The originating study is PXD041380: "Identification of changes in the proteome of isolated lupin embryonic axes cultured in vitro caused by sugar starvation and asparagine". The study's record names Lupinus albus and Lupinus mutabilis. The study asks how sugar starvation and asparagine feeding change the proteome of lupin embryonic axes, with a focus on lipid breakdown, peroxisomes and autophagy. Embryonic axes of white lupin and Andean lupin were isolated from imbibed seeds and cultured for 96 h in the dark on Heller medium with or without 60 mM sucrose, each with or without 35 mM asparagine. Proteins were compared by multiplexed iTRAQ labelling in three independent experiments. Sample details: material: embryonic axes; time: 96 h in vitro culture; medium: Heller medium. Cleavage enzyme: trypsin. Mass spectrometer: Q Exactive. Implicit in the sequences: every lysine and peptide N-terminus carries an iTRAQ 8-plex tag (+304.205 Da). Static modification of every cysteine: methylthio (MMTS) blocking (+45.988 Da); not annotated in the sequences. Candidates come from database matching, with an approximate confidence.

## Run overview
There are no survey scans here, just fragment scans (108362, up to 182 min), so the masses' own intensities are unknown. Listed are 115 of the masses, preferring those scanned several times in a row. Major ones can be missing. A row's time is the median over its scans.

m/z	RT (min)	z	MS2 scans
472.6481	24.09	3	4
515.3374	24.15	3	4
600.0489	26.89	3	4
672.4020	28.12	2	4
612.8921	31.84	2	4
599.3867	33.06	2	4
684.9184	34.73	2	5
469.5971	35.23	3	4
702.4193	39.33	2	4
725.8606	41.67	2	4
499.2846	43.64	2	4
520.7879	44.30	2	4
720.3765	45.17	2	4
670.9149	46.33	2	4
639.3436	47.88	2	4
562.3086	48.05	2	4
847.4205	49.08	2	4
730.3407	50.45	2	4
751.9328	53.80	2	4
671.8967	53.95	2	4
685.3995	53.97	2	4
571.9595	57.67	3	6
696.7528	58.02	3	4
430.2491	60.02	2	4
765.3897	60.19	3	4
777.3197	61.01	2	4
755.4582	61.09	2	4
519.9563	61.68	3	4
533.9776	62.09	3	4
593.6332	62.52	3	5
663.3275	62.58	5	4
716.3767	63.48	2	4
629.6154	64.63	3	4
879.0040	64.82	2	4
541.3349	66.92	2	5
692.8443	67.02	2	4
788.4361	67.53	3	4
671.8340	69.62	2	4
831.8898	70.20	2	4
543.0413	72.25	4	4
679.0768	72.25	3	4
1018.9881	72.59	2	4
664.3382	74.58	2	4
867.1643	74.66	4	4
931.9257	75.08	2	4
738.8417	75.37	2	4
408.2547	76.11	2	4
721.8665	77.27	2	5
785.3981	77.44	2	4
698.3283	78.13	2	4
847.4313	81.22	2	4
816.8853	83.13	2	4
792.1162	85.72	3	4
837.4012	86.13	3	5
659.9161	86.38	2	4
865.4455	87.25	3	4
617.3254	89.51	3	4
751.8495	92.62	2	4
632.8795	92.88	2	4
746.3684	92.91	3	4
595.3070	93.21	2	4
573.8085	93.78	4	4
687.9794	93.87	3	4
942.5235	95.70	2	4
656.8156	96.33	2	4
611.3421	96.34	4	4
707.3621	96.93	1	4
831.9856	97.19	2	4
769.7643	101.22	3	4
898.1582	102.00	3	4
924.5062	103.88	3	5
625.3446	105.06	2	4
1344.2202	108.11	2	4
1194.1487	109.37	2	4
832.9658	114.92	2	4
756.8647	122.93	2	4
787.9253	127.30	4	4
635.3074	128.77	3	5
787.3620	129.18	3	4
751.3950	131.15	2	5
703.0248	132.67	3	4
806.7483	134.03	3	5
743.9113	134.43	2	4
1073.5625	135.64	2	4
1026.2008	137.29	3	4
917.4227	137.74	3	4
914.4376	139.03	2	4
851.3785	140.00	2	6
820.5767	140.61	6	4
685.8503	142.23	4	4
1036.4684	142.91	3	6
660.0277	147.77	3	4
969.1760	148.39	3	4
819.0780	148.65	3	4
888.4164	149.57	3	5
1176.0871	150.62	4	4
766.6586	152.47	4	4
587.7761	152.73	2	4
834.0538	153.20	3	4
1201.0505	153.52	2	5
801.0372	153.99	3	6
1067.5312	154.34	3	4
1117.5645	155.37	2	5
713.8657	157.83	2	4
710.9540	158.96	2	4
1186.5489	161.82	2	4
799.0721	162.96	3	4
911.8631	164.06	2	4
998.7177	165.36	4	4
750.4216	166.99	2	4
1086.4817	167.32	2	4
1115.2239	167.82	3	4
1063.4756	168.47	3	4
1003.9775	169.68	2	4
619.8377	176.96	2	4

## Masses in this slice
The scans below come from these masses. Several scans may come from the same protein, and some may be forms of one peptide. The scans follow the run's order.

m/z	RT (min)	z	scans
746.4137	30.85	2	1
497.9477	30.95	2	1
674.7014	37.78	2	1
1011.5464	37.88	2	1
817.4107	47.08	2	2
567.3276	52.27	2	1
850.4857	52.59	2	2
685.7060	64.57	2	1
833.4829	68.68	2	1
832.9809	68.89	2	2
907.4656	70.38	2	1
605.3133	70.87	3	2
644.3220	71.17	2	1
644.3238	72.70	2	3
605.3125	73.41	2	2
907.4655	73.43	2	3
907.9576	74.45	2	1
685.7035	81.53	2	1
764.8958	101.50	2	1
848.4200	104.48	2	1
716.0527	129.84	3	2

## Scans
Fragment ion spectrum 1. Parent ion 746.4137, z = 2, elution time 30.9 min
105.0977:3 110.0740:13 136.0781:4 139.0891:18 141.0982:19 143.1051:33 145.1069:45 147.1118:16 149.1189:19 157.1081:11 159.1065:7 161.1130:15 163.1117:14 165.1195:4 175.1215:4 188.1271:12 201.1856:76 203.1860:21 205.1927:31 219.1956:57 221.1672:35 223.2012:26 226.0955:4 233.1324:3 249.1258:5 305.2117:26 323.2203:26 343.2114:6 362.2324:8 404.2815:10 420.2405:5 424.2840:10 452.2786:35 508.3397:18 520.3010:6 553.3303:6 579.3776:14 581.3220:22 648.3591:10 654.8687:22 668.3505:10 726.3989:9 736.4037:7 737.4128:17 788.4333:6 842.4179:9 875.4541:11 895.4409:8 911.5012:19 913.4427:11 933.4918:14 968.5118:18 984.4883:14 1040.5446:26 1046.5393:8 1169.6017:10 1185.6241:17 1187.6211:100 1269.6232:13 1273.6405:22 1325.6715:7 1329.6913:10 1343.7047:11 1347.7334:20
Top candidate: FESSSAAGK (confidence 0.99)
Peak assignments:
105.0977 3 none
110.0740 13 none
136.0781 4 none
139.0891 18 none
141.0982 19 none
143.1051 33 none
145.1069 45 none
147.1118 16 none
149.1189 19 none
157.1081 11 none
159.1065 7 none
161.1130 15 none
163.1117 14 none
165.1195 4 none
175.1215 4 none
188.1271 12 none
201.1856 76 none
203.1860 21 none
205.1927 31 none
219.1956 57 none
221.1672 35 none
223.2012 26 none
226.0955 4 none
233.1324 3 none
249.1258 5 none
305.2117 26 cleaved tag
323.2203 26 none
343.2114 6 none
362.2324 8 none
404.2815 10 none
420.2405 5 none
424.2840 10 a(1)
452.2786 35 b(1)
508.3397 18 y(2)
520.3010 6 none
553.3303 6 a(2)
579.3776 14 y(3)
581.3220 22 b(2)
648.3591 10 none
654.8687 22 none
668.3505 10 b(3)
726.3989 9 none
736.4037 7 none
737.4128 17 precursor-H2O++
788.4333 6 none
842.4179 9 b(5)
875.4541 11 none
895.4409 8 b(6)-H2O
911.5012 19 y(7)
913.4427 11 b(6)
933.4918 14 none
968.5118 18 none
984.4883 14 b(7)
1040.5446 26 y(8)
1046.5393 8 none
1169.6017 10 none
1185.6241 17 none
1187.6211 100 none
1269.6232 13 none
1273.6405 22 none
1325.6715 7 none
1329.6913 10 none
1343.7047 11 none
1347.7334 20 none

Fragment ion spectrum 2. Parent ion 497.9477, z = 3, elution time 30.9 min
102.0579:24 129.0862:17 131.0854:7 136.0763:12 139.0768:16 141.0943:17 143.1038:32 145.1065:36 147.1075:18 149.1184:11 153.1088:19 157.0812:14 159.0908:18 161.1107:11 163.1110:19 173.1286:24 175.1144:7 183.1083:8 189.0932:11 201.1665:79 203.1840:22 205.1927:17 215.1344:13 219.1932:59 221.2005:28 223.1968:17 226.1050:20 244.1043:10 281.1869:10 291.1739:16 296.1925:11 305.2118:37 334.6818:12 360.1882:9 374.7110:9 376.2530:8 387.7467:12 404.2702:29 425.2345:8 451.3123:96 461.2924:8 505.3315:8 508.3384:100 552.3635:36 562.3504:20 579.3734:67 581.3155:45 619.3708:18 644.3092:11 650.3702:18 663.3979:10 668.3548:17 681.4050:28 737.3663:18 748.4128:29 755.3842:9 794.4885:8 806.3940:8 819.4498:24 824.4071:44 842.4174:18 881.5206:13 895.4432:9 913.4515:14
Same neutral mass as scan 1, at another charge and at about the same time. The peaks in common include that scan's b(2), b(3), b(5), b(6), y(2) and y(3).
Top candidate: FESSSAAGK (confidence 0.99)
Peak assignments:
102.0579 24 none
129.0862 17 none
131.0854 7 none
136.0763 12 none
139.0768 16 none
141.0943 17 none
143.1038 32 none
145.1065 36 none
147.1075 18 none
149.1184 11 none
153.1088 19 none
157.0812 14 none
159.0908 18 none
161.1107 11 none
163.1110 19 none
173.1286 24 none
175.1144 7 none
183.1083 8 none
189.0932 11 none
201.1665 79 none
203.1840 22 none
205.1927 17 none
215.1344 13 none
219.1932 59 none
221.2005 28 none
223.1968 17 none
226.1050 20 none
244.1043 10 none
281.1869 10 none
291.1739 16 none
296.1925 11 none
305.2118 37 cleaved tag
334.6818 12 none
360.1882 9 none
374.7110 9 none
376.2530 8 none
387.7467 12 none
404.2702 29 none
425.2345 8 none
451.3123 96 y(1)
461.2924 8 none
505.3315 8 none
508.3384 100 y(2)
552.3635 36 none
562.3504 20 y(3)-NH3
579.3734 67 y(3)
581.3155 45 b(2)
619.3708 18 none
644.3092 11 none
650.3702 18 none
663.3979 10 none
668.3548 17 b(3)
681.4050 28 none
737.3663 18 b(4)-H2O
748.4128 29 none
755.3842 9 b(4)
794.4885 8 none
806.3940 8 none
819.4498 24 none
824.4071 44 b(5)-H2O
842.4174 18 b(5)
881.5206 13 none
895.4432 9 b(6)-H2O
913.4515 14 b(6)

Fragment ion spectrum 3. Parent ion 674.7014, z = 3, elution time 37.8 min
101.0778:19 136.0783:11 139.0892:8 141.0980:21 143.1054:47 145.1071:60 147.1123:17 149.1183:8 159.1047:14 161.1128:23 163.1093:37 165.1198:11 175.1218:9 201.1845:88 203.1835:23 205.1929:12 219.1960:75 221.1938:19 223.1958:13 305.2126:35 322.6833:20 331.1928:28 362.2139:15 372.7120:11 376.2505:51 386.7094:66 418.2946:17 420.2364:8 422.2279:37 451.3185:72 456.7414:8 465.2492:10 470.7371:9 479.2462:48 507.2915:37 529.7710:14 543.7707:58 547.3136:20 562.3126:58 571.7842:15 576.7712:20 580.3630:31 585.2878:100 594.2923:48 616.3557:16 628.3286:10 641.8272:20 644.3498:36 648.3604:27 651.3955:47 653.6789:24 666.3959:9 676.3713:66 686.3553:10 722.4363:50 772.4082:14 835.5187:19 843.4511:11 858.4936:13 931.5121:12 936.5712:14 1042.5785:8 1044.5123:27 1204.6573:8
Top candidate: AMHQANETLAAEK (confidence 0.99)
Peak assignments:
101.0778 19 none
136.0783 11 none
139.0892 8 none
141.0980 21 none
143.1054 47 none
145.1071 60 none
147.1123 17 none
149.1183 8 none
159.1047 14 none
161.1128 23 none
163.1093 37 none
165.1198 11 none
175.1218 9 none
201.1845 88 none
203.1835 23 none
205.1929 12 none
219.1960 75 none
221.1938 19 none
223.1958 13 none
305.2126 35 cleaved tag
322.6833 20 b(3)++
331.1928 28 none
362.2139 15 none
372.7120 11 none
376.2505 51 b(1)
386.7094 66 b(4)++
418.2946 17 none
420.2364 8 none
422.2279 37 b(5)++
451.3185 72 y(1)
456.7414 8 none
465.2492 10 none
470.7371 9 b(6)-NH3++
479.2462 48 b(6)++
507.2915 37 b(2)
529.7710 14 none
543.7707 58 b(7)++
547.3136 20 none
562.3126 58 none
571.7842 15 none
576.7712 20 none
580.3630 31 y(2)
585.2878 100 b(8)-H2O++
594.2923 48 b(8)++
616.3557 16 a(3)
628.3286 10 none
641.8272 20 b(9)-H2O++
644.3498 36 b(3)
648.3604 27 none
651.3955 47 y(3)
653.6789 24 none
666.3959 9 none
676.3713 66 none
686.3553 10 b(10)++
722.4363 50 y(4)
772.4082 14 b(4)
835.5187 19 y(5)
843.4511 11 b(5)
858.4936 13 none
931.5121 12 none
936.5712 14 y(6)
1042.5785 8 none
1044.5123 27 none
1204.6573 8 none

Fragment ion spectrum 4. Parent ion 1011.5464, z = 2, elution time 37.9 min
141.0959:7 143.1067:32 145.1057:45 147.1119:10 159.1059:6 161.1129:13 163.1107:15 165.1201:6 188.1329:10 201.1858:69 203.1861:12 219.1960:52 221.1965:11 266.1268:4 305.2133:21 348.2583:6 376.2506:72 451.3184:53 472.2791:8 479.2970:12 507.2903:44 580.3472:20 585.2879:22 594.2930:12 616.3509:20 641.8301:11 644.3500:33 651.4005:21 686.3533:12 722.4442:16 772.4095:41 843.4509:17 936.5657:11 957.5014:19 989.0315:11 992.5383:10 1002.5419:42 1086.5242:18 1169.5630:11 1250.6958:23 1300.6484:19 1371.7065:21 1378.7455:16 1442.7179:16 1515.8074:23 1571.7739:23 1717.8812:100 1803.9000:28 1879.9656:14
Same neutral mass as scan 3, in a different charge state and at about the same time. Shared peaks include scan 3's b(4), b(5), b(8)++, b(10)++, y(1), y(3), y(4) and y(6).
Top candidate: AMHQANETLAAEK (confidence 0.99)
Peak assignments:
141.0959 7 none
143.1067 32 none
145.1057 45 none
147.1119 10 none
159.1059 6 none
161.1129 13 none
163.1107 15 none
165.1201 6 none
188.1329 10 none
201.1858 69 none
203.1861 12 none
219.1960 52 none
221.1965 11 none
266.1268 4 internal HQ
305.2133 21 cleaved tag
348.2583 6 a(1)
376.2506 72 b(1)
451.3184 53 y(1)
472.2791 8 none
479.2970 12 a(2)
507.2903 44 b(2)
580.3472 20 none
585.2879 22 b(8)-H2O++
594.2930 12 b(8)++
616.3509 20 a(3)
641.8301 11 b(9)-H2O++
644.3500 33 b(3)
651.4005 21 y(3)
686.3533 12 b(10)++
722.4442 16 y(4)
772.4095 41 b(4)
843.4509 17 b(5)
936.5657 11 y(6)
957.5014 19 b(6)
989.0315 11 none
992.5383 10 none
1002.5419 42 precursor-H2O++
1086.5242 18 b(7)
1169.5630 11 b(8)-H2O
1250.6958 23 y(9)
1300.6484 19 b(9)
1371.7065 21 b(10)
1378.7455 16 y(10)
1442.7179 16 b(11)
1515.8074 23 y(11)
1571.7739 23 b(12)
1717.8812 100 none
1803.9000 28 none
1879.9656 14 none

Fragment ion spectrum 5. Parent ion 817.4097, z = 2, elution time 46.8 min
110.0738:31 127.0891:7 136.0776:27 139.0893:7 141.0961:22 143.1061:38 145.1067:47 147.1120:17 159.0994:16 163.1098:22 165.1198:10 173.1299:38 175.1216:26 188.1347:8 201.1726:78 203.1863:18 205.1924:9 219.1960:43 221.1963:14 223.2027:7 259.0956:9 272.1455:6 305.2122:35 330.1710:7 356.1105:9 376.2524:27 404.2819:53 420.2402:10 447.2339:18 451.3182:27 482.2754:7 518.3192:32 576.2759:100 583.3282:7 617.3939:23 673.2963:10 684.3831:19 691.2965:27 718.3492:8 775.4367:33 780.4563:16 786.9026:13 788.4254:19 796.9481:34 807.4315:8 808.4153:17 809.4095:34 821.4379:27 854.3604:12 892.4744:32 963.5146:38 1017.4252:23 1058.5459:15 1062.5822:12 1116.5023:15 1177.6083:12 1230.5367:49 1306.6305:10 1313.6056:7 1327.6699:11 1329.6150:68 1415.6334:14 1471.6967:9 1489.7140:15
Top candidate: VNVYYN(+0.98)EASGGR (confidence 0.99)
Peak assignments:
110.0738 31 none
127.0891 7 none
136.0776 27 Imm-Y
139.0893 7 none
141.0961 22 none
143.1061 38 none
145.1067 47 none
147.1120 17 none
159.0994 16 none
163.1098 22 none
165.1198 10 none
173.1299 38 none
175.1216 26 y(1)
188.1347 8 none
201.1726 78 none
203.1863 18 none
205.1924 9 none
219.1960 43 none
221.1963 14 none
223.2027 7 none
259.0956 9 none
272.1455 6 none
305.2122 35 cleaved tag
330.1710 7 none
356.1105 9 none
376.2524 27 none
404.2819 53 b(1)
420.2402 10 none
447.2339 18 y(5)
451.3182 27 none
482.2754 7 none
518.3192 32 b(2)
576.2759 100 y(6)
583.3282 7 none
617.3939 23 b(3)
673.2963 10 y(7)-H2O
684.3831 19 none
691.2965 27 y(7)
718.3492 8 none
775.4367 33 none
780.4563 16 b(4)
786.9026 13 none
788.4254 19 none
796.9481 34 none
807.4315 8 none
808.4153 17 precursor-H2O++
809.4095 34 none
821.4379 27 none
854.3604 12 y(8)
892.4744 32 none
963.5146 38 none
1017.4252 23 y(9)
1058.5459 15 b(6)
1062.5822 12 none
1116.5023 15 y(10)
1177.6083 12 none
1230.5367 49 y(11)
1306.6305 10 none
1313.6056 7 none
1327.6699 11 b(9)-H2O
1329.6150 68 none
1415.6334 14 none
1471.6967 9 none
1489.7140 15 none

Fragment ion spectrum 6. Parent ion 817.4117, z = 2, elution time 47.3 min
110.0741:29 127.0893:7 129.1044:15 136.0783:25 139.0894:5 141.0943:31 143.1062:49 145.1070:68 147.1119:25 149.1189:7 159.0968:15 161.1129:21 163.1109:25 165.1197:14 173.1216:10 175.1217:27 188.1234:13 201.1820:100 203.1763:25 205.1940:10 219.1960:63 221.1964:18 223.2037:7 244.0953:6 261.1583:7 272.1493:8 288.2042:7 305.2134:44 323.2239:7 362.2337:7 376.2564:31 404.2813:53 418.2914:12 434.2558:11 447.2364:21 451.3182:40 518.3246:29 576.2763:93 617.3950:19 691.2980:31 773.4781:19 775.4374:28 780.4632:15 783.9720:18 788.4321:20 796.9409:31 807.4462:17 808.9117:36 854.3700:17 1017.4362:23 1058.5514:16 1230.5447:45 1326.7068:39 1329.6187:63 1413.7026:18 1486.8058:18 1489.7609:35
Same precursor as scan 5. Recurring here: that scan's b(6), y(1), y(5), y(6), y(7), y(8), y(9) and y(11).
Top candidate: VNVYYN(+0.98)EASGGR (confidence 0.99)
Peak assignments:
110.0741 29 none
127.0893 7 none
129.1044 15 none
136.0783 25 Imm-Y
139.0894 5 none
141.0943 31 none
143.1062 49 none
145.1070 68 none
147.1119 25 none
149.1189 7 none
159.0968 15 none
161.1129 21 none
163.1109 25 none
165.1197 14 none
173.1216 10 none
175.1217 27 y(1)
188.1234 13 none
201.1820 100 none
203.1763 25 none
205.1940 10 none
219.1960 63 none
221.1964 18 none
223.2037 7 none
244.0953 6 none
261.1583 7 none
272.1493 8 none
288.2042 7 none
305.2134 44 cleaved tag
323.2239 7 none
362.2337 7 none
376.2564 31 none
404.2813 53 b(1)
418.2914 12 none
434.2558 11 none
447.2364 21 y(5)
451.3182 40 none
518.3246 29 b(2)
576.2763 93 y(6)
617.3950 19 b(3)
691.2980 31 y(7)
773.4781 19 none
775.4374 28 none
780.4632 15 b(4)
783.9720 18 none
788.4321 20 none
796.9409 31 none
807.4462 17 none
808.9117 36 precursor-NH3++
854.3700 17 y(8)
1017.4362 23 y(9)
1058.5514 16 b(6)
1230.5447 45 y(11)
1326.7068 39 none
1329.6187 63 none
1413.7026 18 none
1486.8058 18 none
1489.7609 35 none

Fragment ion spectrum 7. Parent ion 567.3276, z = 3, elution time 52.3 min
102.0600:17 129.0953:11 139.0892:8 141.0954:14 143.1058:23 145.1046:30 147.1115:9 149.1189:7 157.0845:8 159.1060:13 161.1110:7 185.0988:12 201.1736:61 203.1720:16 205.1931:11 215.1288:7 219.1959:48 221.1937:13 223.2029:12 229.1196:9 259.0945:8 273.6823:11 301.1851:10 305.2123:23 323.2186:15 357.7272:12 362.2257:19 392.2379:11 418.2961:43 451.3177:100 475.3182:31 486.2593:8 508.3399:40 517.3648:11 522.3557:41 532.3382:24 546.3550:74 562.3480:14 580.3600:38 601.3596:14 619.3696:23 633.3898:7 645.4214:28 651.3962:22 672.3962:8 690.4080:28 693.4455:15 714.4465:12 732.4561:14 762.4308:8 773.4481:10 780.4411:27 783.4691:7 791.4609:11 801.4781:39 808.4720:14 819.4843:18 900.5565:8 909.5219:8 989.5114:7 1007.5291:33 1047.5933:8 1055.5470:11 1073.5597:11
Top candidate: LNSATTDLEK (confidence 0.99)
Peak assignments:
102.0600 17 none
129.0953 11 none
139.0892 8 none
141.0954 14 none
143.1058 23 none
145.1046 30 none
147.1115 9 none
149.1189 7 none
157.0845 8 none
159.1060 13 none
161.1110 7 none
185.0988 12 none
201.1736 61 none
203.1720 16 none
205.1931 11 none
215.1288 7 none
219.1959 48 none
221.1937 13 none
223.2029 12 none
229.1196 9 none
259.0945 8 none
273.6823 11 none
301.1851 10 none
305.2123 23 cleaved tag
323.2186 15 none
357.7272 12 none
362.2257 19 none
392.2379 11 none
418.2961 43 b(1)
451.3177 100 y(1)
475.3182 31 none
486.2593 8 none
508.3399 40 none
517.3648 11 none
522.3557 41 none
532.3382 24 b(2)
546.3550 74 none
562.3480 14 y(2)-H2O
580.3600 38 y(2)
601.3596 14 b(3)-H2O
619.3696 23 b(3)
633.3898 7 none
645.4214 28 none
651.3962 22 none
672.3962 8 b(4)-H2O
690.4080 28 b(4)
693.4455 15 y(3)
714.4465 12 none
732.4561 14 none
762.4308 8 none
773.4481 10 b(5)-H2O
780.4411 27 none
783.4691 7 none
791.4609 11 b(5)
801.4781 39 none
808.4720 14 y(4)
819.4843 18 none
900.5565 8 none
909.5219 8 y(5)
989.5114 7 b(7)-H2O
1007.5291 33 b(7)
1047.5933 8 none
1055.5470 11 none
1073.5597 11 none
Likely co-fragmented peptide: GIAVSSVEEAK (3+), giving b(2) at 475.3182, y(2) at 522.3557, b(3) at 546.3550, b(4) at 645.4214, y(3) at 651.3962, b(5) at 732.4561, y(4) at 780.4411, b(6) at 819.4843, b(8) at 1047.5933

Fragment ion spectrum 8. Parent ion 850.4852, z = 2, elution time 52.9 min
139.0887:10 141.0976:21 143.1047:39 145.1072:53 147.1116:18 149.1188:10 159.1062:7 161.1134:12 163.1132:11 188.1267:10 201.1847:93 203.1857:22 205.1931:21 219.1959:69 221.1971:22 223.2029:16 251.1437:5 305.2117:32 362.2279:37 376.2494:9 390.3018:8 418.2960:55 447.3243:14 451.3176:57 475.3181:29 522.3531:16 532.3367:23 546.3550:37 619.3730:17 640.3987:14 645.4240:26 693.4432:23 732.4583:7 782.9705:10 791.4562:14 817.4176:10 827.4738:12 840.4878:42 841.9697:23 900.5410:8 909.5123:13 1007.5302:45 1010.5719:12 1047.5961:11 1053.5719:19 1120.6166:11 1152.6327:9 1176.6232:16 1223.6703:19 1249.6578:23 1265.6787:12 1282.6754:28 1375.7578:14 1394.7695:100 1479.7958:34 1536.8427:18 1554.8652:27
Same neutral mass as scan 7, in a different charge state. Shared peaks include scan 7's b(1), b(2), b(3), b(5), b(7), y(1), y(3) and y(5).
Top candidate: LNSATTDLEK (confidence 0.99)
Peak assignments:
139.0887 10 none
141.0976 21 none
143.1047 39 none
145.1072 53 none
147.1116 18 none
149.1188 10 none
159.1062 7 none
161.1134 12 none
163.1132 11 none
188.1267 10 none
201.1847 93 none
203.1857 22 none
205.1931 21 none
219.1959 69 none
221.1971 22 none
223.2029 16 none
251.1437 5 none
305.2117 32 cleaved tag
362.2279 37 none
376.2494 9 none
390.3018 8 a(1)
418.2960 55 b(1)
447.3243 14 none
451.3176 57 y(1)
475.3181 29 none
522.3531 16 none
532.3367 23 b(2)
546.3550 37 none
619.3730 17 b(3)
640.3987 14 none
645.4240 26 none
693.4432 23 y(3)
732.4583 7 none
782.9705 10 none
791.4562 14 b(5)
817.4176 10 none
827.4738 12 none
840.4878 42 none
841.9697 23 precursor-NH3++
900.5410 8 none
909.5123 13 y(5)
1007.5302 45 b(7)
1010.5719 12 y(6)
1047.5961 11 none
1053.5719 19 none
1120.6166 11 b(8)
1152.6327 9 none
1176.6232 16 none
1223.6703 19 none
1249.6578 23 b(9)
1265.6787 12 none
1282.6754 28 y(9)
1375.7578 14 none
1394.7695 100 none
1479.7958 34 none
1536.8427 18 none
1554.8652 27 none
Likely co-fragmented peptide: GIAVSSVEEAK (2+), giving b(2) at 475.3181, y(2) at 522.3531, b(3) at 546.3550, b(4) at 645.4240, b(5) at 732.4583, b(8) at 1047.5961, y(7) at 1053.5719, y(8) at 1152.6327, y(9) at 1223.6703

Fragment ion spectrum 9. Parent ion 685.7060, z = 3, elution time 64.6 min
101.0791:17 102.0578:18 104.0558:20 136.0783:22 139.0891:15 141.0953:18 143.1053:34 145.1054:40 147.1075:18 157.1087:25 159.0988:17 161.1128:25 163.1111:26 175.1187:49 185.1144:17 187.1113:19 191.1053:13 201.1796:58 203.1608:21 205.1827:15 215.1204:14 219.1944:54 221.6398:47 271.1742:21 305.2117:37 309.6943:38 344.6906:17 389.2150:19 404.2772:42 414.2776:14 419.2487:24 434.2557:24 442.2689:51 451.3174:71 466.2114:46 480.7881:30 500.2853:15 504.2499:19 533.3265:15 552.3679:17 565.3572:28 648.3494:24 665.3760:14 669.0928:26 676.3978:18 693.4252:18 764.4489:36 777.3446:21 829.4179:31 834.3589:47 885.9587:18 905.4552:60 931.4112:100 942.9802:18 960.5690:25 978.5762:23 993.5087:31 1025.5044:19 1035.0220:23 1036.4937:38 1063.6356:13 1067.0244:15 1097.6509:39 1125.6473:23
Top candidate: EVDEQMINVQNK (confidence 0.90) or EVDEQMLNVQNK (confidence 0.10)
The I/L forms fit the peaks equally well.
Peak assignments for the leading candidate:
101.0791 17 none
102.0578 18 none
104.0558 20 Imm-M
136.0783 22 none
139.0891 15 none
141.0953 18 none
143.1053 34 none
145.1054 40 none
147.1075 18 none
157.1087 25 none
159.0988 17 none
161.1128 25 none
163.1111 26 none
175.1187 49 none
185.1144 17 none
187.1113 19 none
191.1053 13 none
201.1796 58 none
203.1608 21 none
205.1827 15 none
215.1204 14 none
219.1944 54 none
221.6398 47 none
271.1742 21 none
305.2117 37 cleaved tag
309.6943 38 none
344.6906 17 none
389.2150 19 none
404.2772 42 none
414.2776 14 none
419.2487 24 none
434.2557 24 b(1)
442.2689 51 none
451.3174 71 y(1)
466.2114 46 none
480.7881 30 none
500.2853 15 none
504.2499 19 none
533.3265 15 b(2)
552.3679 17 none
565.3572 28 y(2)
648.3494 24 b(3)
665.3760 14 none
669.0928 26 none
676.3978 18 y(3)-NH3
693.4252 18 y(3)
764.4489 36 none
777.3446 21 none
829.4179 31 none
834.3589 47 none
885.9587 18 none
905.4552 60 b(5)
931.4112 100 none
942.9802 18 none
960.5690 25 none
978.5762 23 none
993.5087 31 none
1025.5044 19 none
1035.0220 23 none
1036.4937 38 b(6)
1063.6356 13 none
1067.0244 15 none
1097.6509 39 none
1125.6473 23 none

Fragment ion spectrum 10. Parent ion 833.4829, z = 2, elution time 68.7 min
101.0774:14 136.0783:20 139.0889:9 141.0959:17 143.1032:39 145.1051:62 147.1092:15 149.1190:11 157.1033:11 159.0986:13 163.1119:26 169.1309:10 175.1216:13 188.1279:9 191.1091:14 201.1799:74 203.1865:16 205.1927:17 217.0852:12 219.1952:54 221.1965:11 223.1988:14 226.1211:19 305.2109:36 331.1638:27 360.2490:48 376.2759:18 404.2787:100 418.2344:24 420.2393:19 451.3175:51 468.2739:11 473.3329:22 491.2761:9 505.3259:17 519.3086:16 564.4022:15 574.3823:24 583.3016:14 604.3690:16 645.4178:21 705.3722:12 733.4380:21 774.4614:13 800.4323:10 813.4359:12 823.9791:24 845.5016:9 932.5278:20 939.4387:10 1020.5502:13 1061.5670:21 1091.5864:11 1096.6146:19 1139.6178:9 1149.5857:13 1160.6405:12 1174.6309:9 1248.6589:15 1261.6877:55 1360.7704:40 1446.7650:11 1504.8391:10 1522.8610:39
Top candidate: VVAAEDIDPK selected as M+1 (confidence 0.95)
Peak assignments:
101.0774 14 none
136.0783 20 none
139.0889 9 none
141.0959 17 none
143.1032 39 none
145.1051 62 none
147.1092 15 none
149.1190 11 none
157.1033 11 none
159.0986 13 none
163.1119 26 none
169.1309 10 none
175.1216 13 none
188.1279 9 none
191.1091 14 none
201.1799 74 none
203.1865 16 none
205.1927 17 none
217.0852 12 none
219.1952 54 none
221.1965 11 none
223.1988 14 none
226.1211 19 none
305.2109 36 cleaved tag
331.1638 27 none
360.2490 48 none
376.2759 18 none
404.2787 100 b(1)
418.2344 24 none
420.2393 19 none
451.3175 51 y(1)
468.2739 11 none
473.3329 22 none
491.2761 9 none
505.3259 17 none
519.3086 16 none
564.4022 15 none
574.3823 24 b(3)
583.3016 14 none
604.3690 16 none
645.4178 21 b(4)
705.3722 12 none
733.4380 21 none
774.4614 13 b(5)
800.4323 10 none
813.4359 12 none
823.9791 24 precursor-H2O++
845.5016 9 none
932.5278 20 none
939.4387 10 none
1020.5502 13 y(6)
1061.5670 21 none
1091.5864 11 y(7)
1096.6146 19 none
1139.6178 9 none
1149.5857 13 none
1160.6405 12 none
1174.6309 9 none
1248.6589 15 none
1261.6877 55 y(9)
1360.7704 40 none
1446.7650 11 none
1504.8391 10 none
1522.8610 39 none

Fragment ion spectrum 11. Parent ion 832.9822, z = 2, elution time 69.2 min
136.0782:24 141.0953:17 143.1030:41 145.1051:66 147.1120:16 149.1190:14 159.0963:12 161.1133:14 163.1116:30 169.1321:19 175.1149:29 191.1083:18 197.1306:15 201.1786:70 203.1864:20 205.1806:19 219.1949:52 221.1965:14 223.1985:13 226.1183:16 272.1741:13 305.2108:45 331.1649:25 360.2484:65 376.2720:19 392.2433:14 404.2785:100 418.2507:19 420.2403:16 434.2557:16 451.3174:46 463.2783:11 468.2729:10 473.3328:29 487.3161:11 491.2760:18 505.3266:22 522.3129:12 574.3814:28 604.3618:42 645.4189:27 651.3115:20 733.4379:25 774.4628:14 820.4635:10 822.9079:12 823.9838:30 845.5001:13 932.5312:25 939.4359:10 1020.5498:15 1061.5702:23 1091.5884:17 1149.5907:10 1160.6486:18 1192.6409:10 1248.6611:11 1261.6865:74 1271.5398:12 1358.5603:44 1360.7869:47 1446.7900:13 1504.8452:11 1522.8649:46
Top candidate: VVAAEDIDPK (confidence 0.35)
Peak assignments:
136.0782 24 none
141.0953 17 none
143.1030 41 none
145.1051 66 none
147.1120 16 none
149.1190 14 none
159.0963 12 none
161.1133 14 none
163.1116 30 none
169.1321 19 none
175.1149 29 none
191.1083 18 none
197.1306 15 none
201.1786 70 none
203.1864 20 none
205.1806 19 none
219.1949 52 none
221.1965 14 none
223.1985 13 none
226.1183 16 none
272.1741 13 none
305.2108 45 cleaved tag
331.1649 25 none
360.2484 65 none
376.2720 19 none
392.2433 14 none
404.2785 100 b(1)
418.2507 19 none
420.2403 16 none
434.2557 16 none
451.3174 46 y(1)
463.2783 11 none
468.2729 10 none
473.3328 29 none
487.3161 11 none
491.2760 18 none
505.3266 22 none
522.3129 12 none
574.3814 28 b(3)
604.3618 42 none
645.4189 27 b(4)
651.3115 20 none
733.4379 25 none
774.4628 14 b(5)
820.4635 10 none
822.9079 12 none
823.9838 30 precursor-H2O++
845.5001 13 none
932.5312 25 none
939.4359 10 none
1020.5498 15 y(6)
1061.5702 23 none
1091.5884 17 y(7)
1149.5907 10 none
1160.6486 18 none
1192.6409 10 none
1248.6611 11 none
1261.6865 74 y(9)
1271.5398 12 none
1358.5603 44 none
1360.7869 47 none
1446.7900 13 none
1504.8452 11 none
1522.8649 46 none

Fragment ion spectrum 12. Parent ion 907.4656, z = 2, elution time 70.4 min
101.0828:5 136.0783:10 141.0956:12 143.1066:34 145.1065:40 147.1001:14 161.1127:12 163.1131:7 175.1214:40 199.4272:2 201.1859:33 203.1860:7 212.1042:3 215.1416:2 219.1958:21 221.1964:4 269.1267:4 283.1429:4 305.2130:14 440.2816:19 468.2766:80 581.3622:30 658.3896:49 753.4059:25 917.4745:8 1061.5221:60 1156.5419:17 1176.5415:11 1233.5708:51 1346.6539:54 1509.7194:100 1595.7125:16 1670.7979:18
Top candidate: YIGDGSGSDLQLER (confidence 0.99)
Peak assignments:
101.0828 5 none
136.0783 10 Imm-Y
141.0956 12 none
143.1066 34 none
145.1065 40 none
147.1001 14 none
161.1127 12 none
163.1131 7 none
175.1214 40 y(1)
199.4272 2 none
201.1859 33 none
203.1860 7 none
212.1042 3 none
215.1416 2 none
219.1958 21 none
221.1964 4 none
269.1267 4 none
283.1429 4 none
305.2130 14 cleaved tag
440.2816 19 a(1)
468.2766 80 b(1)
581.3622 30 b(2)
658.3896 49 y(5)
753.4059 25 b(4)
917.4745 8 y(8)
1061.5221 60 y(10)
1156.5419 17 b(9)
1176.5415 11 y(11)
1233.5708 51 y(12)
1346.6539 54 y(13)
1509.7194 100 none
1595.7125 16 none
1670.7979 18 none

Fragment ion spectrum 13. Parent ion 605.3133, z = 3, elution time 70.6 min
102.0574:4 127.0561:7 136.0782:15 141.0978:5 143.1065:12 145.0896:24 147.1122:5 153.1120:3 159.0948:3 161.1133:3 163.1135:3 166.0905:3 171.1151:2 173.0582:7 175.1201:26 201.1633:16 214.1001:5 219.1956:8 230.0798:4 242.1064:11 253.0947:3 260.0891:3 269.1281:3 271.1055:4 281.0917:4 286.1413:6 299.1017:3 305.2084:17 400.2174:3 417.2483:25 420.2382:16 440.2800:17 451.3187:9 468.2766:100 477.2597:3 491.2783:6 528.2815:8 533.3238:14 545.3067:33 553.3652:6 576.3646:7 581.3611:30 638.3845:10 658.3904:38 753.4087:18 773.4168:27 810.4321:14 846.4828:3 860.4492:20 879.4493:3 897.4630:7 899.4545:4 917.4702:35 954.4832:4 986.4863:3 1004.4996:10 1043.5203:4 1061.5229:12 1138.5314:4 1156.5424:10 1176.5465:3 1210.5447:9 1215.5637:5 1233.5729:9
Same neutral mass as scan 12, in a different charge state and at about the same time. Recurring here: that scan's b(4), b(9), y(1), y(5), y(8), y(10), y(11) and y(12).
Top candidate: YIGDGSGSDLQLER (confidence 0.99)
Peak assignments:
102.0574 4 none
127.0561 7 none
136.0782 15 Imm-Y
141.0978 5 none
143.1065 12 none
145.0896 24 none
147.1122 5 none
153.1120 3 none
159.0948 3 none
161.1133 3 none
163.1135 3 none
166.0905 3 none
171.1151 2 internal IG
173.0582 7 none
175.1201 26 y(1)
201.1633 16 none
214.1001 5 none
219.1956 8 none
230.0798 4 internal GDG
242.1064 11 none
253.0947 3 none
260.0891 3 internal DGS
269.1281 3 none
271.1055 4 none
281.0917 4 none
286.1413 6 internal IGD
299.1017 3 none
305.2084 17 none
400.2174 3 y(3)-NH3
417.2483 25 y(3)
420.2382 16 none
440.2800 17 a(1)
451.3187 9 none
468.2766 100 b(1)
477.2597 3 none
491.2783 6 none
528.2815 8 y(4)-NH3
533.3238 14 none
545.3067 33 y(4)
553.3652 6 a(2)
576.3646 7 none
581.3611 30 b(2)
638.3845 10 b(3)
658.3904 38 y(5)
753.4087 18 b(4)
773.4168 27 y(6)
810.4321 14 b(5)
846.4828 3 none
860.4492 20 y(7)
879.4493 3 b(6)-H2O
897.4630 7 b(6)
899.4545 4 y(8)-H2O
917.4702 35 y(8)
954.4832 4 b(7)
986.4863 3 y(9)-H2O
1004.4996 10 y(9)
1043.5203 4 y(10)-H2O
1061.5229 12 y(10)
1138.5314 4 b(9)-H2O
1156.5424 10 b(9)
1176.5465 3 y(11)
1210.5447 9 none
1215.5637 5 y(12)-H2O
1233.5729 9 y(12)

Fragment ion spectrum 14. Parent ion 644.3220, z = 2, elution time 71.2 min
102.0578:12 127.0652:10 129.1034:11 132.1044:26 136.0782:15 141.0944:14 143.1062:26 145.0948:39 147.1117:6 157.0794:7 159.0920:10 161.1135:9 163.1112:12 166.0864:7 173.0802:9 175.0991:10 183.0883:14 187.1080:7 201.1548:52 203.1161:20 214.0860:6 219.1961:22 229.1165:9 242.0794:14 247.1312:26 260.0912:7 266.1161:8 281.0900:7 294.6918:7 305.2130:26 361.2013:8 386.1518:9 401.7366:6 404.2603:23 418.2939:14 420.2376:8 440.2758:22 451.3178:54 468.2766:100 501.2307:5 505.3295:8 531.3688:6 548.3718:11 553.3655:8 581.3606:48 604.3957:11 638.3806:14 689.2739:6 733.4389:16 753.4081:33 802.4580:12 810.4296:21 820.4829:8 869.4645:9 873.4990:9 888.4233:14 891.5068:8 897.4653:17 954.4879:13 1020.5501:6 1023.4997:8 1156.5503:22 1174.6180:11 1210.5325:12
Relative to scan 12, the neutral mass is about 526.29 Da lighter. Shared peaks include that scan's b(1), b(2), b(4) and b(9). Shifted by that mass: that scan's y(5) to 132.1044 (y(1) here).
Top candidate: YIGDGSGSDL (confidence 0.99)
Peak assignments:
102.0578 12 none
127.0652 10 none
129.1034 11 none
132.1044 26 y(1)
136.0782 15 Imm-Y
141.0944 14 none
143.1062 26 none
145.0948 39 none
147.1117 6 none
157.0794 7 none
159.0920 10 none
161.1135 9 none
163.1112 12 none
166.0864 7 none
173.0802 9 none
175.0991 10 none
183.0883 14 none
187.1080 7 none
201.1548 52 none
203.1161 20 none
214.0860 6 none
219.1961 22 none
229.1165 9 y(2)-H2O
242.0794 14 none
247.1312 26 y(2)
260.0912 7 none
266.1161 8 none
281.0900 7 none
294.6918 7 none
305.2130 26 cleaved tag
361.2013 8 none
386.1518 9 none
401.7366 6 none
404.2603 23 none
418.2939 14 none
420.2376 8 none
440.2758 22 a(1)
451.3178 54 none
468.2766 100 b(1)
501.2307 5 none
505.3295 8 none
531.3688 6 none
548.3718 11 none
553.3655 8 a(2)
581.3606 48 b(2)
604.3957 11 none
638.3806 14 b(3)
689.2739 6 y(8)-H2O
733.4389 16 none
753.4081 33 b(4)
802.4580 12 none
810.4296 21 b(5)
820.4829 8 none
869.4645 9 a(6)
873.4990 9 none
888.4233 14 none
891.5068 8 none
897.4653 17 b(6)
954.4879 13 b(7)
1020.5501 6 none
1023.4997 8 b(8)-H2O
1156.5503 22 b(9)
1174.6180 11 none
1210.5325 12 none

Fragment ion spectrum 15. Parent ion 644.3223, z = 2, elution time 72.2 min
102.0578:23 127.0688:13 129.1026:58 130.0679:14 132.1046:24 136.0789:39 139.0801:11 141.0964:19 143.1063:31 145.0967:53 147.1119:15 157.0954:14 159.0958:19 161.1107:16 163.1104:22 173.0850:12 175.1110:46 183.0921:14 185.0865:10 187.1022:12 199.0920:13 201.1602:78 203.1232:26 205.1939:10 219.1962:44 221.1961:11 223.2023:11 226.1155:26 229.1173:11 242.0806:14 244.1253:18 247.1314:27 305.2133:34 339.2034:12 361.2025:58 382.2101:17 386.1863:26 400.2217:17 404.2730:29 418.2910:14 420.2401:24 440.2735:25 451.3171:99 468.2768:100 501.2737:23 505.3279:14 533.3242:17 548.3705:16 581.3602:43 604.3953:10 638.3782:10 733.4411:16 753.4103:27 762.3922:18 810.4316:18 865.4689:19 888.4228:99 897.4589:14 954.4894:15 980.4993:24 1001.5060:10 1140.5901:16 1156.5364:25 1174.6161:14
The same precursor as scan 14. Recurring here: scan 14's b(2), b(3), b(4), b(5), b(6), b(7), b(9) and y(2).
Top candidate: YIGDGSGSDL (confidence 0.99)
Peak assignments:
102.0578 23 none
127.0688 13 none
129.1026 58 none
130.0679 14 none
132.1046 24 none
136.0789 39 none
139.0801 11 none
141.0964 19 none
143.1063 31 none
145.0967 53 none
147.1119 15 none
157.0954 14 none
159.0958 19 none
161.1107 16 none
163.1104 22 none
173.0850 12 none
175.1110 46 none
183.0921 14 none
185.0865 10 none
187.1022 12 none
199.0920 13 none
201.1602 78 none
203.1232 26 none
205.1939 10 none
219.1962 44 none
221.1961 11 none
223.2023 11 none
226.1155 26 none
229.1173 11 y(2)-H2O
242.0806 14 none
244.1253 18 none
247.1314 27 y(2)
305.2133 34 cleaved tag
339.2034 12 none
361.2025 58 none
382.2101 17 none
386.1863 26 none
400.2217 17 none
404.2730 29 none
418.2910 14 none
420.2401 24 none
440.2735 25 a(1)
451.3171 99 none
468.2768 100 b(1)
501.2737 23 none
505.3279 14 none
533.3242 17 none
548.3705 16 none
581.3602 43 b(2)
604.3953 10 none
638.3782 10 b(3)
733.4411 16 none
753.4103 27 b(4)
762.3922 18 none
810.4316 18 b(5)
865.4689 19 none
888.4228 99 none
897.4589 14 b(6)
954.4894 15 b(7)
980.4993 24 none
1001.5060 10 none
1140.5901 16 none
1156.5364 25 b(9)
1174.6161 14 none

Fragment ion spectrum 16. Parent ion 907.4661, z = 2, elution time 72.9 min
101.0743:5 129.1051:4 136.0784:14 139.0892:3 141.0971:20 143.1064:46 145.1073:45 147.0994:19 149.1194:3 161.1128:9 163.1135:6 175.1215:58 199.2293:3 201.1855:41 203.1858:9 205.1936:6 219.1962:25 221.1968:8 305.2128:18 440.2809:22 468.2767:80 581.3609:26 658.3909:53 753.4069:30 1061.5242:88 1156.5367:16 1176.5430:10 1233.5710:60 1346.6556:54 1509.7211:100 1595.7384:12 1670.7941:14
Same neutral mass as scan 13, in a different charge state, but 2 min later. Recurring here: that scan's b(2), b(4), b(9), y(1), y(5), y(10), y(11) and y(12).
Top candidate: YIGDGSGSDLQLER (confidence 0.90)
Peak assignments:
101.0743 5 none
129.1051 4 none
136.0784 14 Imm-Y
139.0892 3 none
141.0971 20 none
143.1064 46 none
145.1073 45 none
147.0994 19 none
149.1194 3 none
161.1128 9 none
163.1135 6 none
175.1215 58 y(1)
199.2293 3 none
201.1855 41 none
203.1858 9 none
205.1936 6 none
219.1962 25 none
221.1968 8 none
305.2128 18 cleaved tag
440.2809 22 a(1)
468.2767 80 b(1)
581.3609 26 b(2)
658.3909 53 y(5)
753.4069 30 b(4)
1061.5242 88 y(10)
1156.5367 16 b(9)
1176.5430 10 y(11)
1233.5710 60 y(12)
1346.6556 54 y(13)
1509.7211 100 none
1595.7384 12 none
1670.7941 14 none

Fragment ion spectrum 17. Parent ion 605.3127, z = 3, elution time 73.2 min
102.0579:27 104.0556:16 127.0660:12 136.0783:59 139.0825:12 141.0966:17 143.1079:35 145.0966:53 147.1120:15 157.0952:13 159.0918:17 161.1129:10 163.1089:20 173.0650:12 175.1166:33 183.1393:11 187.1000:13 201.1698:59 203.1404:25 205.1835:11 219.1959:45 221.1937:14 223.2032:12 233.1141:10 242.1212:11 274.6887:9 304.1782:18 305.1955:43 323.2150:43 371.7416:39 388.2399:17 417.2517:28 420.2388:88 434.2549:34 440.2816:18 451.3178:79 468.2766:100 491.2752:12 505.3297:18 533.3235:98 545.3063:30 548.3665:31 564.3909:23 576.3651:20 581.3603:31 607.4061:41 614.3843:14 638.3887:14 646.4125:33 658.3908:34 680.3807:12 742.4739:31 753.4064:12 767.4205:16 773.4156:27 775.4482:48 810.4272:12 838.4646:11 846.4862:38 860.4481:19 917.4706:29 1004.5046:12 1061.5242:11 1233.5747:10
Same neutral mass as scan 12, in a different charge state, but 3 min later. Recurring here: scan 12's b(1), b(2), b(4), y(1), y(5), y(8), y(10) and y(12).
Top candidate: YIGDGSGSDLQLER (confidence 0.99)
Peak assignments:
102.0579 27 none
104.0556 16 none
127.0660 12 none
136.0783 59 Imm-Y
139.0825 12 none
141.0966 17 none
143.1079 35 none
145.0966 53 none
147.1120 15 none
157.0952 13 none
159.0918 17 none
161.1129 10 none
163.1089 20 none
173.0650 12 none
175.1166 33 y(1)
183.1393 11 none
187.1000 13 none
201.1698 59 none
203.1404 25 none
205.1835 11 none
219.1959 45 none
221.1937 14 none
223.2032 12 none
233.1141 10 none
242.1212 11 none
274.6887 9 none
304.1782 18 none
305.1955 43 none
323.2150 43 none
371.7416 39 none
388.2399 17 none
417.2517 28 y(3)
420.2388 88 none
434.2549 34 none
440.2816 18 a(1)
451.3178 79 none
468.2766 100 b(1)
491.2752 12 none
505.3297 18 none
533.3235 98 none
545.3063 30 y(4)
548.3665 31 none
564.3909 23 none
576.3651 20 none
581.3603 31 b(2)
607.4061 41 none
614.3843 14 none
638.3887 14 b(3)
646.4125 33 none
658.3908 34 y(5)
680.3807 12 none
742.4739 31 none
753.4064 12 b(4)
767.4205 16 none
773.4156 27 y(6)
775.4482 48 none
810.4272 12 b(5)
838.4646 11 none
846.4862 38 none
860.4481 19 y(7)
917.4706 29 y(8)
1004.5046 12 y(9)
1061.5242 11 y(10)
1233.5747 10 y(12)

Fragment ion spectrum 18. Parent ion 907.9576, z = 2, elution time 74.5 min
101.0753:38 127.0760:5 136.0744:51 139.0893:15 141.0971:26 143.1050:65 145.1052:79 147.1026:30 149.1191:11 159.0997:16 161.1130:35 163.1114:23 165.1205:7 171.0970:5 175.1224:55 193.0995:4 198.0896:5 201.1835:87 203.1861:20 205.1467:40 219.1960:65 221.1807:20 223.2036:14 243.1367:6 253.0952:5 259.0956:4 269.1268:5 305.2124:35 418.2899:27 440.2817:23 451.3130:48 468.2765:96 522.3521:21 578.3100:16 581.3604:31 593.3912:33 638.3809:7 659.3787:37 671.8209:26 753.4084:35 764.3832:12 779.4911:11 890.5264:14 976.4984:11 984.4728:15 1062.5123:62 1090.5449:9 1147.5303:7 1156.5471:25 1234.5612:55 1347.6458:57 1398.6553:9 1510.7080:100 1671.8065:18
Against scan 13, the neutral mass is about 0.98 Da heavier. The peaks in common include that scan's b(1), b(2), b(3), b(4), b(9) and y(1). Shifted by that mass: scan 13's y(5) to 659.3787, y(10) to 1062.5123, y(12) to 1234.5612.
Top candidate: YIGDGSGSDLQ(+0.98)LER (confidence 0.95)
Peak assignments:
101.0753 38 none
127.0760 5 none
136.0744 51 Imm-Y
139.0893 15 none
141.0971 26 none
143.1050 65 none
145.1052 79 none
147.1026 30 none
149.1191 11 none
159.0997 16 none
161.1130 35 none
163.1114 23 none
165.1205 7 none
171.0970 5 none
175.1224 55 y(1)
193.0995 4 none
198.0896 5 none
201.1835 87 none
203.1861 20 none
205.1467 40 none
219.1960 65 none
221.1807 20 none
223.2036 14 none
243.1367 6 none
253.0952 5 none
259.0956 4 none
269.1268 5 none
305.2124 35 cleaved tag
418.2899 27 none
440.2817 23 a(1)
451.3130 48 none
468.2765 96 b(1)
522.3521 21 none
578.3100 16 none
581.3604 31 b(2)
593.3912 33 none
638.3809 7 b(3)
659.3787 37 y(5)
671.8209 26 none
753.4084 35 b(4)
764.3832 12 none
779.4911 11 none
890.5264 14 none
976.4984 11 none
984.4728 15 none
1062.5123 62 y(10)
1090.5449 9 none
1147.5303 7 none
1156.5471 25 b(9)
1234.5612 55 y(12)
1347.6458 57 y(13)
1398.6553 9 b(11)
1510.7080 100 none
1671.8065 18 none

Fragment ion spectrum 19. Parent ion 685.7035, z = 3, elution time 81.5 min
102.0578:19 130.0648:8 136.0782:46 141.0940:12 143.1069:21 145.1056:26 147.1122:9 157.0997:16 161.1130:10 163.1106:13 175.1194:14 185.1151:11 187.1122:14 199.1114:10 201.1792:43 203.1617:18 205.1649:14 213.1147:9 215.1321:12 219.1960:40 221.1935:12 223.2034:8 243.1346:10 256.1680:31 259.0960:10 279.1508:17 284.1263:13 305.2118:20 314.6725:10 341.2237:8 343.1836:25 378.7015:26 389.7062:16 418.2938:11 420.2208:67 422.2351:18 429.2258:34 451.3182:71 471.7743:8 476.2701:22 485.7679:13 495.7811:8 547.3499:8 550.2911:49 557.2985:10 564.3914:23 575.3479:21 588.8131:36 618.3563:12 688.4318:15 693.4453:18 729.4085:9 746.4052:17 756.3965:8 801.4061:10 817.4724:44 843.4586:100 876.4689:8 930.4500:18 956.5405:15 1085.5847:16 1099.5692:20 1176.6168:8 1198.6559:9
Top candidate: DHAGATLEIPSEEIIR (confidence 0.50) or DHAGATLELPSEEILR (confidence 0.50)
The I/L forms fit the peaks equally well.
Peak assignments for the leading candidate:
102.0578 19 none
130.0648 8 none
136.0782 46 none
141.0940 12 none
143.1069 21 none
145.1056 26 none
147.1122 9 none
157.0997 16 none
161.1130 10 none
163.1106 13 none
175.1194 14 y(1)
185.1151 11 none
187.1122 14 none
199.1114 10 none
201.1792 43 none
203.1617 18 none
205.1649 14 none
213.1147 9 none
215.1321 12 none
219.1960 40 none
221.1935 12 none
223.2034 8 none
243.1346 10 none
256.1680 31 none
259.0960 10 none
279.1508 17 b(2)++
284.1263 13 none
305.2118 20 cleaved tag
314.6725 10 b(3)++
341.2237 8 none
343.1836 25 b(4)++
378.7015 26 b(5)++
389.7062 16 none
418.2938 11 none
420.2208 67 b(6)-H2O++
422.2351 18 y(7)++
429.2258 34 b(6)++
451.3182 71 none
471.7743 8 none
476.2701 22 none
485.7679 13 b(7)++
495.7811 8 none
547.3499 8 none
550.2911 49 b(8)++
557.2985 10 b(2)
564.3914 23 none
575.3479 21 none
588.8131 36 none
618.3563 12 none
688.4318 15 none
693.4453 18 none
729.4085 9 none
746.4052 17 y(6)
756.3965 8 b(5)
801.4061 10 none
817.4724 44 none
843.4586 100 y(7)
876.4689 8 none
930.4500 18 none
956.5405 15 y(8)
1085.5847 16 y(9)
1099.5692 20 b(8)
1176.6168 8 none
1198.6559 9 none

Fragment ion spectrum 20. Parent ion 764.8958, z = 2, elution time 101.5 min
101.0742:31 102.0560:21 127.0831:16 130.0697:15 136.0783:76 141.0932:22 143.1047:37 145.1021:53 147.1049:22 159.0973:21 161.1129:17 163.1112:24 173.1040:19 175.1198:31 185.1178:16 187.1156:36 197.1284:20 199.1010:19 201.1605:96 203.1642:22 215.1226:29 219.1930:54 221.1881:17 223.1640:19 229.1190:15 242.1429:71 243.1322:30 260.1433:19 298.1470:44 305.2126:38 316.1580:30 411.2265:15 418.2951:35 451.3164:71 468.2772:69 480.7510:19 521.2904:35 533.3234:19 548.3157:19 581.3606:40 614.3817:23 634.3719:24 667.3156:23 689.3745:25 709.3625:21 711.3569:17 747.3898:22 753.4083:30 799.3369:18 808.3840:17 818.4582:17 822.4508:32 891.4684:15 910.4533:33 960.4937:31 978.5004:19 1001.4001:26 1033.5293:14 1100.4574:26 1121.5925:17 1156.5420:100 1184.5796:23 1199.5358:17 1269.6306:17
Relative to scan 15, this peptide measures about 241.15 Da heavier. Recurring here: scan 15's b(1), b(2), b(4) and b(9).
Top candidate: YIGDGSGSDLQL (confidence 0.55)
Peak assignments:
101.0742 31 none
102.0560 21 none
127.0831 16 none
130.0697 15 none
136.0783 76 Imm-Y
141.0932 22 none
143.1047 37 none
145.1021 53 none
147.1049 22 none
159.0973 21 none
161.1129 17 none
163.1112 24 none
173.1040 19 none
175.1198 31 none
185.1178 16 none
187.1156 36 none
197.1284 20 none
199.1010 19 none
201.1605 96 none
203.1642 22 none
215.1226 29 none
219.1930 54 none
221.1881 17 none
223.1640 19 none
229.1190 15 none
242.1429 71 none
243.1322 30 y(2)-NH3
260.1433 19 none
298.1470 44 none
305.2126 38 cleaved tag
316.1580 30 none
411.2265 15 none
418.2951 35 none
451.3164 71 none
468.2772 69 b(1)
480.7510 19 none
521.2904 35 none
533.3234 19 none
548.3157 19 none
581.3606 40 b(2)
614.3817 23 none
634.3719 24 none
667.3156 23 none
689.3745 25 none
709.3625 21 none
711.3569 17 none
747.3898 22 none
753.4083 30 b(4)
799.3369 18 none
808.3840 17 none
818.4582 17 none
822.4508 32 none
891.4684 15 none
910.4533 33 none
960.4937 31 none
978.5004 19 none
1001.4001 26 none
1033.5293 14 none
1100.4574 26 none
1121.5925 17 none
1156.5420 100 b(9)
1184.5796 23 none
1199.5358 17 none
1269.6306 17 b(10)

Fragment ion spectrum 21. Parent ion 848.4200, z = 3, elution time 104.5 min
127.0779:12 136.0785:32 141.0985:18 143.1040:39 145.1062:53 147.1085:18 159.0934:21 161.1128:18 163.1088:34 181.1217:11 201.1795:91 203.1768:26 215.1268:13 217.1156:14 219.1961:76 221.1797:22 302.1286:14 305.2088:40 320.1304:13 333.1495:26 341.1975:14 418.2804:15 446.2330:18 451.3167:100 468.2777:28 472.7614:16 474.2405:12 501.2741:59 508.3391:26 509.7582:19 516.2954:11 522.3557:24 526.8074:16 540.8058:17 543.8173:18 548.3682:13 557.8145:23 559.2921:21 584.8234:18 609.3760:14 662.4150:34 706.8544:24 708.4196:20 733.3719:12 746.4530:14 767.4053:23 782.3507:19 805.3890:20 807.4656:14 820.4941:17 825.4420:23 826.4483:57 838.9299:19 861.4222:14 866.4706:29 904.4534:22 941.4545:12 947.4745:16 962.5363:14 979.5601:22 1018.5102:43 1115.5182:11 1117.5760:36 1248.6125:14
Top candidate: FWEVICDEHGIDHTGK selected as M+3 (confidence 0.99)
Peak assignments:
127.0779 12 none
136.0785 32 none
141.0985 18 none
143.1040 39 none
145.1062 53 none
147.1085 18 none
159.0934 21 Imm-W
161.1128 18 none
163.1088 34 none
181.1217 11 none
201.1795 91 none
203.1768 26 none
215.1268 13 none
217.1156 14 none
219.1961 76 none
221.1797 22 none
302.1286 14 none
305.2088 40 none
320.1304 13 none
333.1495 26 none
341.1975 14 none
418.2804 15 none
446.2330 18 none
451.3167 100 y(1)
468.2777 28 none
472.7614 16 none
474.2405 12 none
501.2741 59 none
508.3391 26 y(2)
509.7582 19 none
516.2954 11 y(7)++
522.3557 24 none
526.8074 16 none
540.8058 17 none
543.8173 18 none
548.3682 13 none
557.8145 23 none
559.2921 21 none
584.8234 18 y(8)++
609.3760 14 y(3)
662.4150 34 none
706.8544 24 y(10)++
708.4196 20 none
733.3719 12 none
746.4530 14 y(4)
767.4053 23 b(3)
782.3507 19 none
805.3890 20 none
807.4656 14 none
820.4941 17 none
825.4420 23 none
826.4483 57 none
838.9299 19 none
861.4222 14 none
866.4706 29 b(4)
904.4534 22 none
941.4545 12 none
947.4745 16 none
962.5363 14 none
979.5601 22 b(5)
1018.5102 43 none
1115.5182 11 none
1117.5760 36 none
1248.6125 14 none

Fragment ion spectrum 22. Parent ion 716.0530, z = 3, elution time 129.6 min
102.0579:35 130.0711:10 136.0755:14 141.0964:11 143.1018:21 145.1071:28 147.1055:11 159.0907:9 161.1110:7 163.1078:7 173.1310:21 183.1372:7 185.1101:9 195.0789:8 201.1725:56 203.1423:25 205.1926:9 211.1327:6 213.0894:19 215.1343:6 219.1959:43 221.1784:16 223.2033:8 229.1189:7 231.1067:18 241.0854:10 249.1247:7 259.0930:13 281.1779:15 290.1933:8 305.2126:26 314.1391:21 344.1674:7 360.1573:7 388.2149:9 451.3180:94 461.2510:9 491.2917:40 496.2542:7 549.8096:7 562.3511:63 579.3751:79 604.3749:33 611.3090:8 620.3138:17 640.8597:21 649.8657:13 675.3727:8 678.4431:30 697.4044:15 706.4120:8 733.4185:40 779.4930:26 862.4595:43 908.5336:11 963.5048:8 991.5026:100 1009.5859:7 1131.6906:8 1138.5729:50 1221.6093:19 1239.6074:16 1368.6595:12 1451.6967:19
Top candidate: WLEEEFTQTVQK (confidence 0.90)
Peak assignments:
102.0579 35 none
130.0711 10 none
136.0755 14 none
141.0964 11 none
143.1018 21 none
145.1071 28 none
147.1055 11 none
159.0907 9 Imm-W
161.1110 7 none
163.1078 7 none
173.1310 21 none
183.1372 7 none
185.1101 9 none
195.0789 8 none
201.1725 56 none
203.1423 25 none
205.1926 9 none
211.1327 6 none
213.0894 19 none
215.1343 6 none
219.1959 43 none
221.1784 16 none
223.2033 8 none
229.1189 7 none
231.1067 18 none
241.0854 10 none
249.1247 7 internal FT
259.0930 13 internal EE
281.1779 15 none
290.1933 8 y(2)++
305.2126 26 cleaved tag
314.1391 21 none
344.1674 7 none
360.1573 7 none
388.2149 9 none
451.3180 94 y(1)
461.2510 9 none
491.2917 40 b(1)
496.2542 7 none
549.8096 7 none
562.3511 63 y(2)-NH3
579.3751 79 y(2)
604.3749 33 b(2)
611.3090 8 none
620.3138 17 none
640.8597 21 none
649.8657 13 none
675.3727 8 none
678.4431 30 y(3)
697.4044 15 none
706.4120 8 none
733.4185 40 b(3)
779.4930 26 y(4)
862.4595 43 b(4)
908.5336 11 none
963.5048 8 a(5)
991.5026 100 b(5)
1009.5859 7 none
1131.6906 8 none
1138.5729 50 b(6)
1221.6093 19 b(7)-H2O
1239.6074 16 none
1368.6595 12 none
1451.6967 19 b(9)-NH3

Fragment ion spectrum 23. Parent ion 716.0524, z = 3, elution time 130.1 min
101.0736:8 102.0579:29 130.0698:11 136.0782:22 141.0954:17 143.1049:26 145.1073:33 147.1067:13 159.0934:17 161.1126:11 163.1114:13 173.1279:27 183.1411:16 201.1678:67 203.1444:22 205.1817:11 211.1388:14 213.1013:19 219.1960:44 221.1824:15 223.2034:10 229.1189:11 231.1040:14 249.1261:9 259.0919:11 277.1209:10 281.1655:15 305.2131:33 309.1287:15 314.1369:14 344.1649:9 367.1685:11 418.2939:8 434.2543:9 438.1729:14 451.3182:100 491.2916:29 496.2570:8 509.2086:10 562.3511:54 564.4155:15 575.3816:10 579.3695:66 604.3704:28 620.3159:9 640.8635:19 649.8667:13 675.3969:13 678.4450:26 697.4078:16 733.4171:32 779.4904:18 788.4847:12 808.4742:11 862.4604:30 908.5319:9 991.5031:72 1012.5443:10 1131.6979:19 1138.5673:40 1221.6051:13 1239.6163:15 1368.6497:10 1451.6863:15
The same precursor as scan 22. Recurring here: scan 22's b(3), b(4), b(5), b(6), y(1), y(2), y(3) and y(4).
Top candidate: WLEEEFTQTVQK (confidence 0.90)
Peak assignments:
101.0736 8 none
102.0579 29 none
130.0698 11 none
136.0782 22 none
141.0954 17 none
143.1049 26 none
145.1073 33 none
147.1067 13 none
159.0934 17 Imm-W
161.1126 11 none
163.1114 13 none
173.1279 27 none
183.1411 16 none
201.1678 67 none
203.1444 22 none
205.1817 11 none
211.1388 14 none
213.1013 19 none
219.1960 44 none
221.1824 15 none
223.2034 10 none
229.1189 11 none
231.1040 14 none
249.1261 9 none
259.0919 11 internal EE
277.1209 10 none
281.1655 15 none
305.2131 33 cleaved tag
309.1287 15 none
314.1369 14 none
344.1649 9 none
367.1685 11 none
418.2939 8 none
434.2543 9 none
438.1729 14 none
451.3182 100 y(1)
491.2916 29 b(1)
496.2570 8 none
509.2086 10 none
562.3511 54 y(2)-NH3
564.4155 15 none
575.3816 10 none
579.3695 66 y(2)
604.3704 28 b(2)
620.3159 9 none
640.8635 19 none
649.8667 13 none
675.3969 13 none
678.4450 26 y(3)
697.4078 16 none
733.4171 32 b(3)
779.4904 18 y(4)
788.4847 12 none
808.4742 11 none
862.4604 30 b(4)
908.5319 9 none
991.5031 72 b(5)
1012.5443 10 none
1131.6979 19 none
1138.5673 40 b(6)
1221.6051 13 b(7)-H2O
1239.6163 15 b(7)
1368.6497 10 none
1451.6863 15 b(9)-NH3

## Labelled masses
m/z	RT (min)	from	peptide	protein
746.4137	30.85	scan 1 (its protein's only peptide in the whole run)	FESSSAAGK	non-specific serine/threonine protein kinase (A0A6A4QX53) (rests on one peptide)
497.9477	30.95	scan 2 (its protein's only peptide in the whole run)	FESSSAAGK	non-specific serine/threonine protein kinase (A0A6A4QX53) (rests on one peptide)
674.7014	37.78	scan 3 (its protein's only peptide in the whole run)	AMHQANETLAAEK	Putative tetratricopeptide-like helical domain-containing protein (A0A6A5NTP4) (rests on one peptide)
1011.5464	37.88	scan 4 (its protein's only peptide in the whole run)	AMHQANETLAAEK	Putative tetratricopeptide-like helical domain-containing protein (A0A6A5NTP4) (rests on one peptide)
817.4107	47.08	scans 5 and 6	VNVYYN(+0.98)EASGGR	a variant or close relative of Tubulin beta chain (A0A6A5LIK3)
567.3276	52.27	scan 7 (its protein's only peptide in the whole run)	LNSATTDLEK	ATP synthase subunit delta', mitochondrial (A0A6A4QC80) (rests on one peptide)
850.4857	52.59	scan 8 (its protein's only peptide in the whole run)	LNSATTDLEK	ATP synthase subunit delta', mitochondrial (A0A6A4QC80) (rests on one peptide)
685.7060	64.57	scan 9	EVDEQMINVQNK	Tubulin beta chain (A0A6A5LIK3) (or a close relative)
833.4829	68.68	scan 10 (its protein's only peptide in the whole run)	VVAAEDIDPK selected as M+1	Ribulose bisphosphate carboxylase/oxygenase activase, chloroplastic (A0A6A4QLC5) (rests on one peptide)
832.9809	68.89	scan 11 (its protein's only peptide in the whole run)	VVAAEDIDPK (only a guess)	Ribulose bisphosphate carboxylase/oxygenase activase, chloroplastic (A0A6A4QLC5), if the peptide is right (rests on one peptide)
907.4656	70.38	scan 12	YIGDGSGSDLQLER	Tubulin beta chain (A0A6A5LIK3)
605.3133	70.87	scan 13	YIGDGSGSDLQLER	Tubulin beta chain (A0A6A5LIK3)
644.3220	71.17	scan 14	YIGDGSGSDL	Tubulin beta chain (A0A6A5LIK3)
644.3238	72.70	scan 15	YIGDGSGSDL	Tubulin beta chain (A0A6A5LIK3)
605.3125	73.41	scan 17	YIGDGSGSDLQLER	Tubulin beta chain (A0A6A5LIK3)
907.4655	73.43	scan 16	YIGDGSGSDLQLER	Tubulin beta chain (A0A6A5LIK3)
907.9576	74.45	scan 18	YIGDGSGSDLQ(+0.98)LER	Tubulin beta chain (A0A6A5LIK3)
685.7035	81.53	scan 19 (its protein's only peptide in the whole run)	DHAGATLEIPSEEIIR (I or L uncertain)	Probable purine permease (A0A6A4QUF2) (rests on one peptide)
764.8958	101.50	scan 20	YIGDGSGSDLQL (uncertain)	Tubulin beta chain (A0A6A5LIK3), if the peptide is right
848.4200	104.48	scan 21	FWEVICDEHGIDHTGK selected as M+3	Tubulin beta chain (A0A6A5LIK3)
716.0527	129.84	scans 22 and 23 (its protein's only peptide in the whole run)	WLEEEFTQTVQK	Malate dehydrogenase [NADP], chloroplastic (A0AAV1VSF6) (rests on one peptide)

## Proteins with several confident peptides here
- Scans 5, 6, 9, 12, 13, 14, 15, 16, 17, 18 and 21: 5 peptides of Tubulin beta chain (Lalb_Chr24g0398701, A0A6A5LIK3, Lupinus albus) or of its close relatives. Scan 20 may belong here too.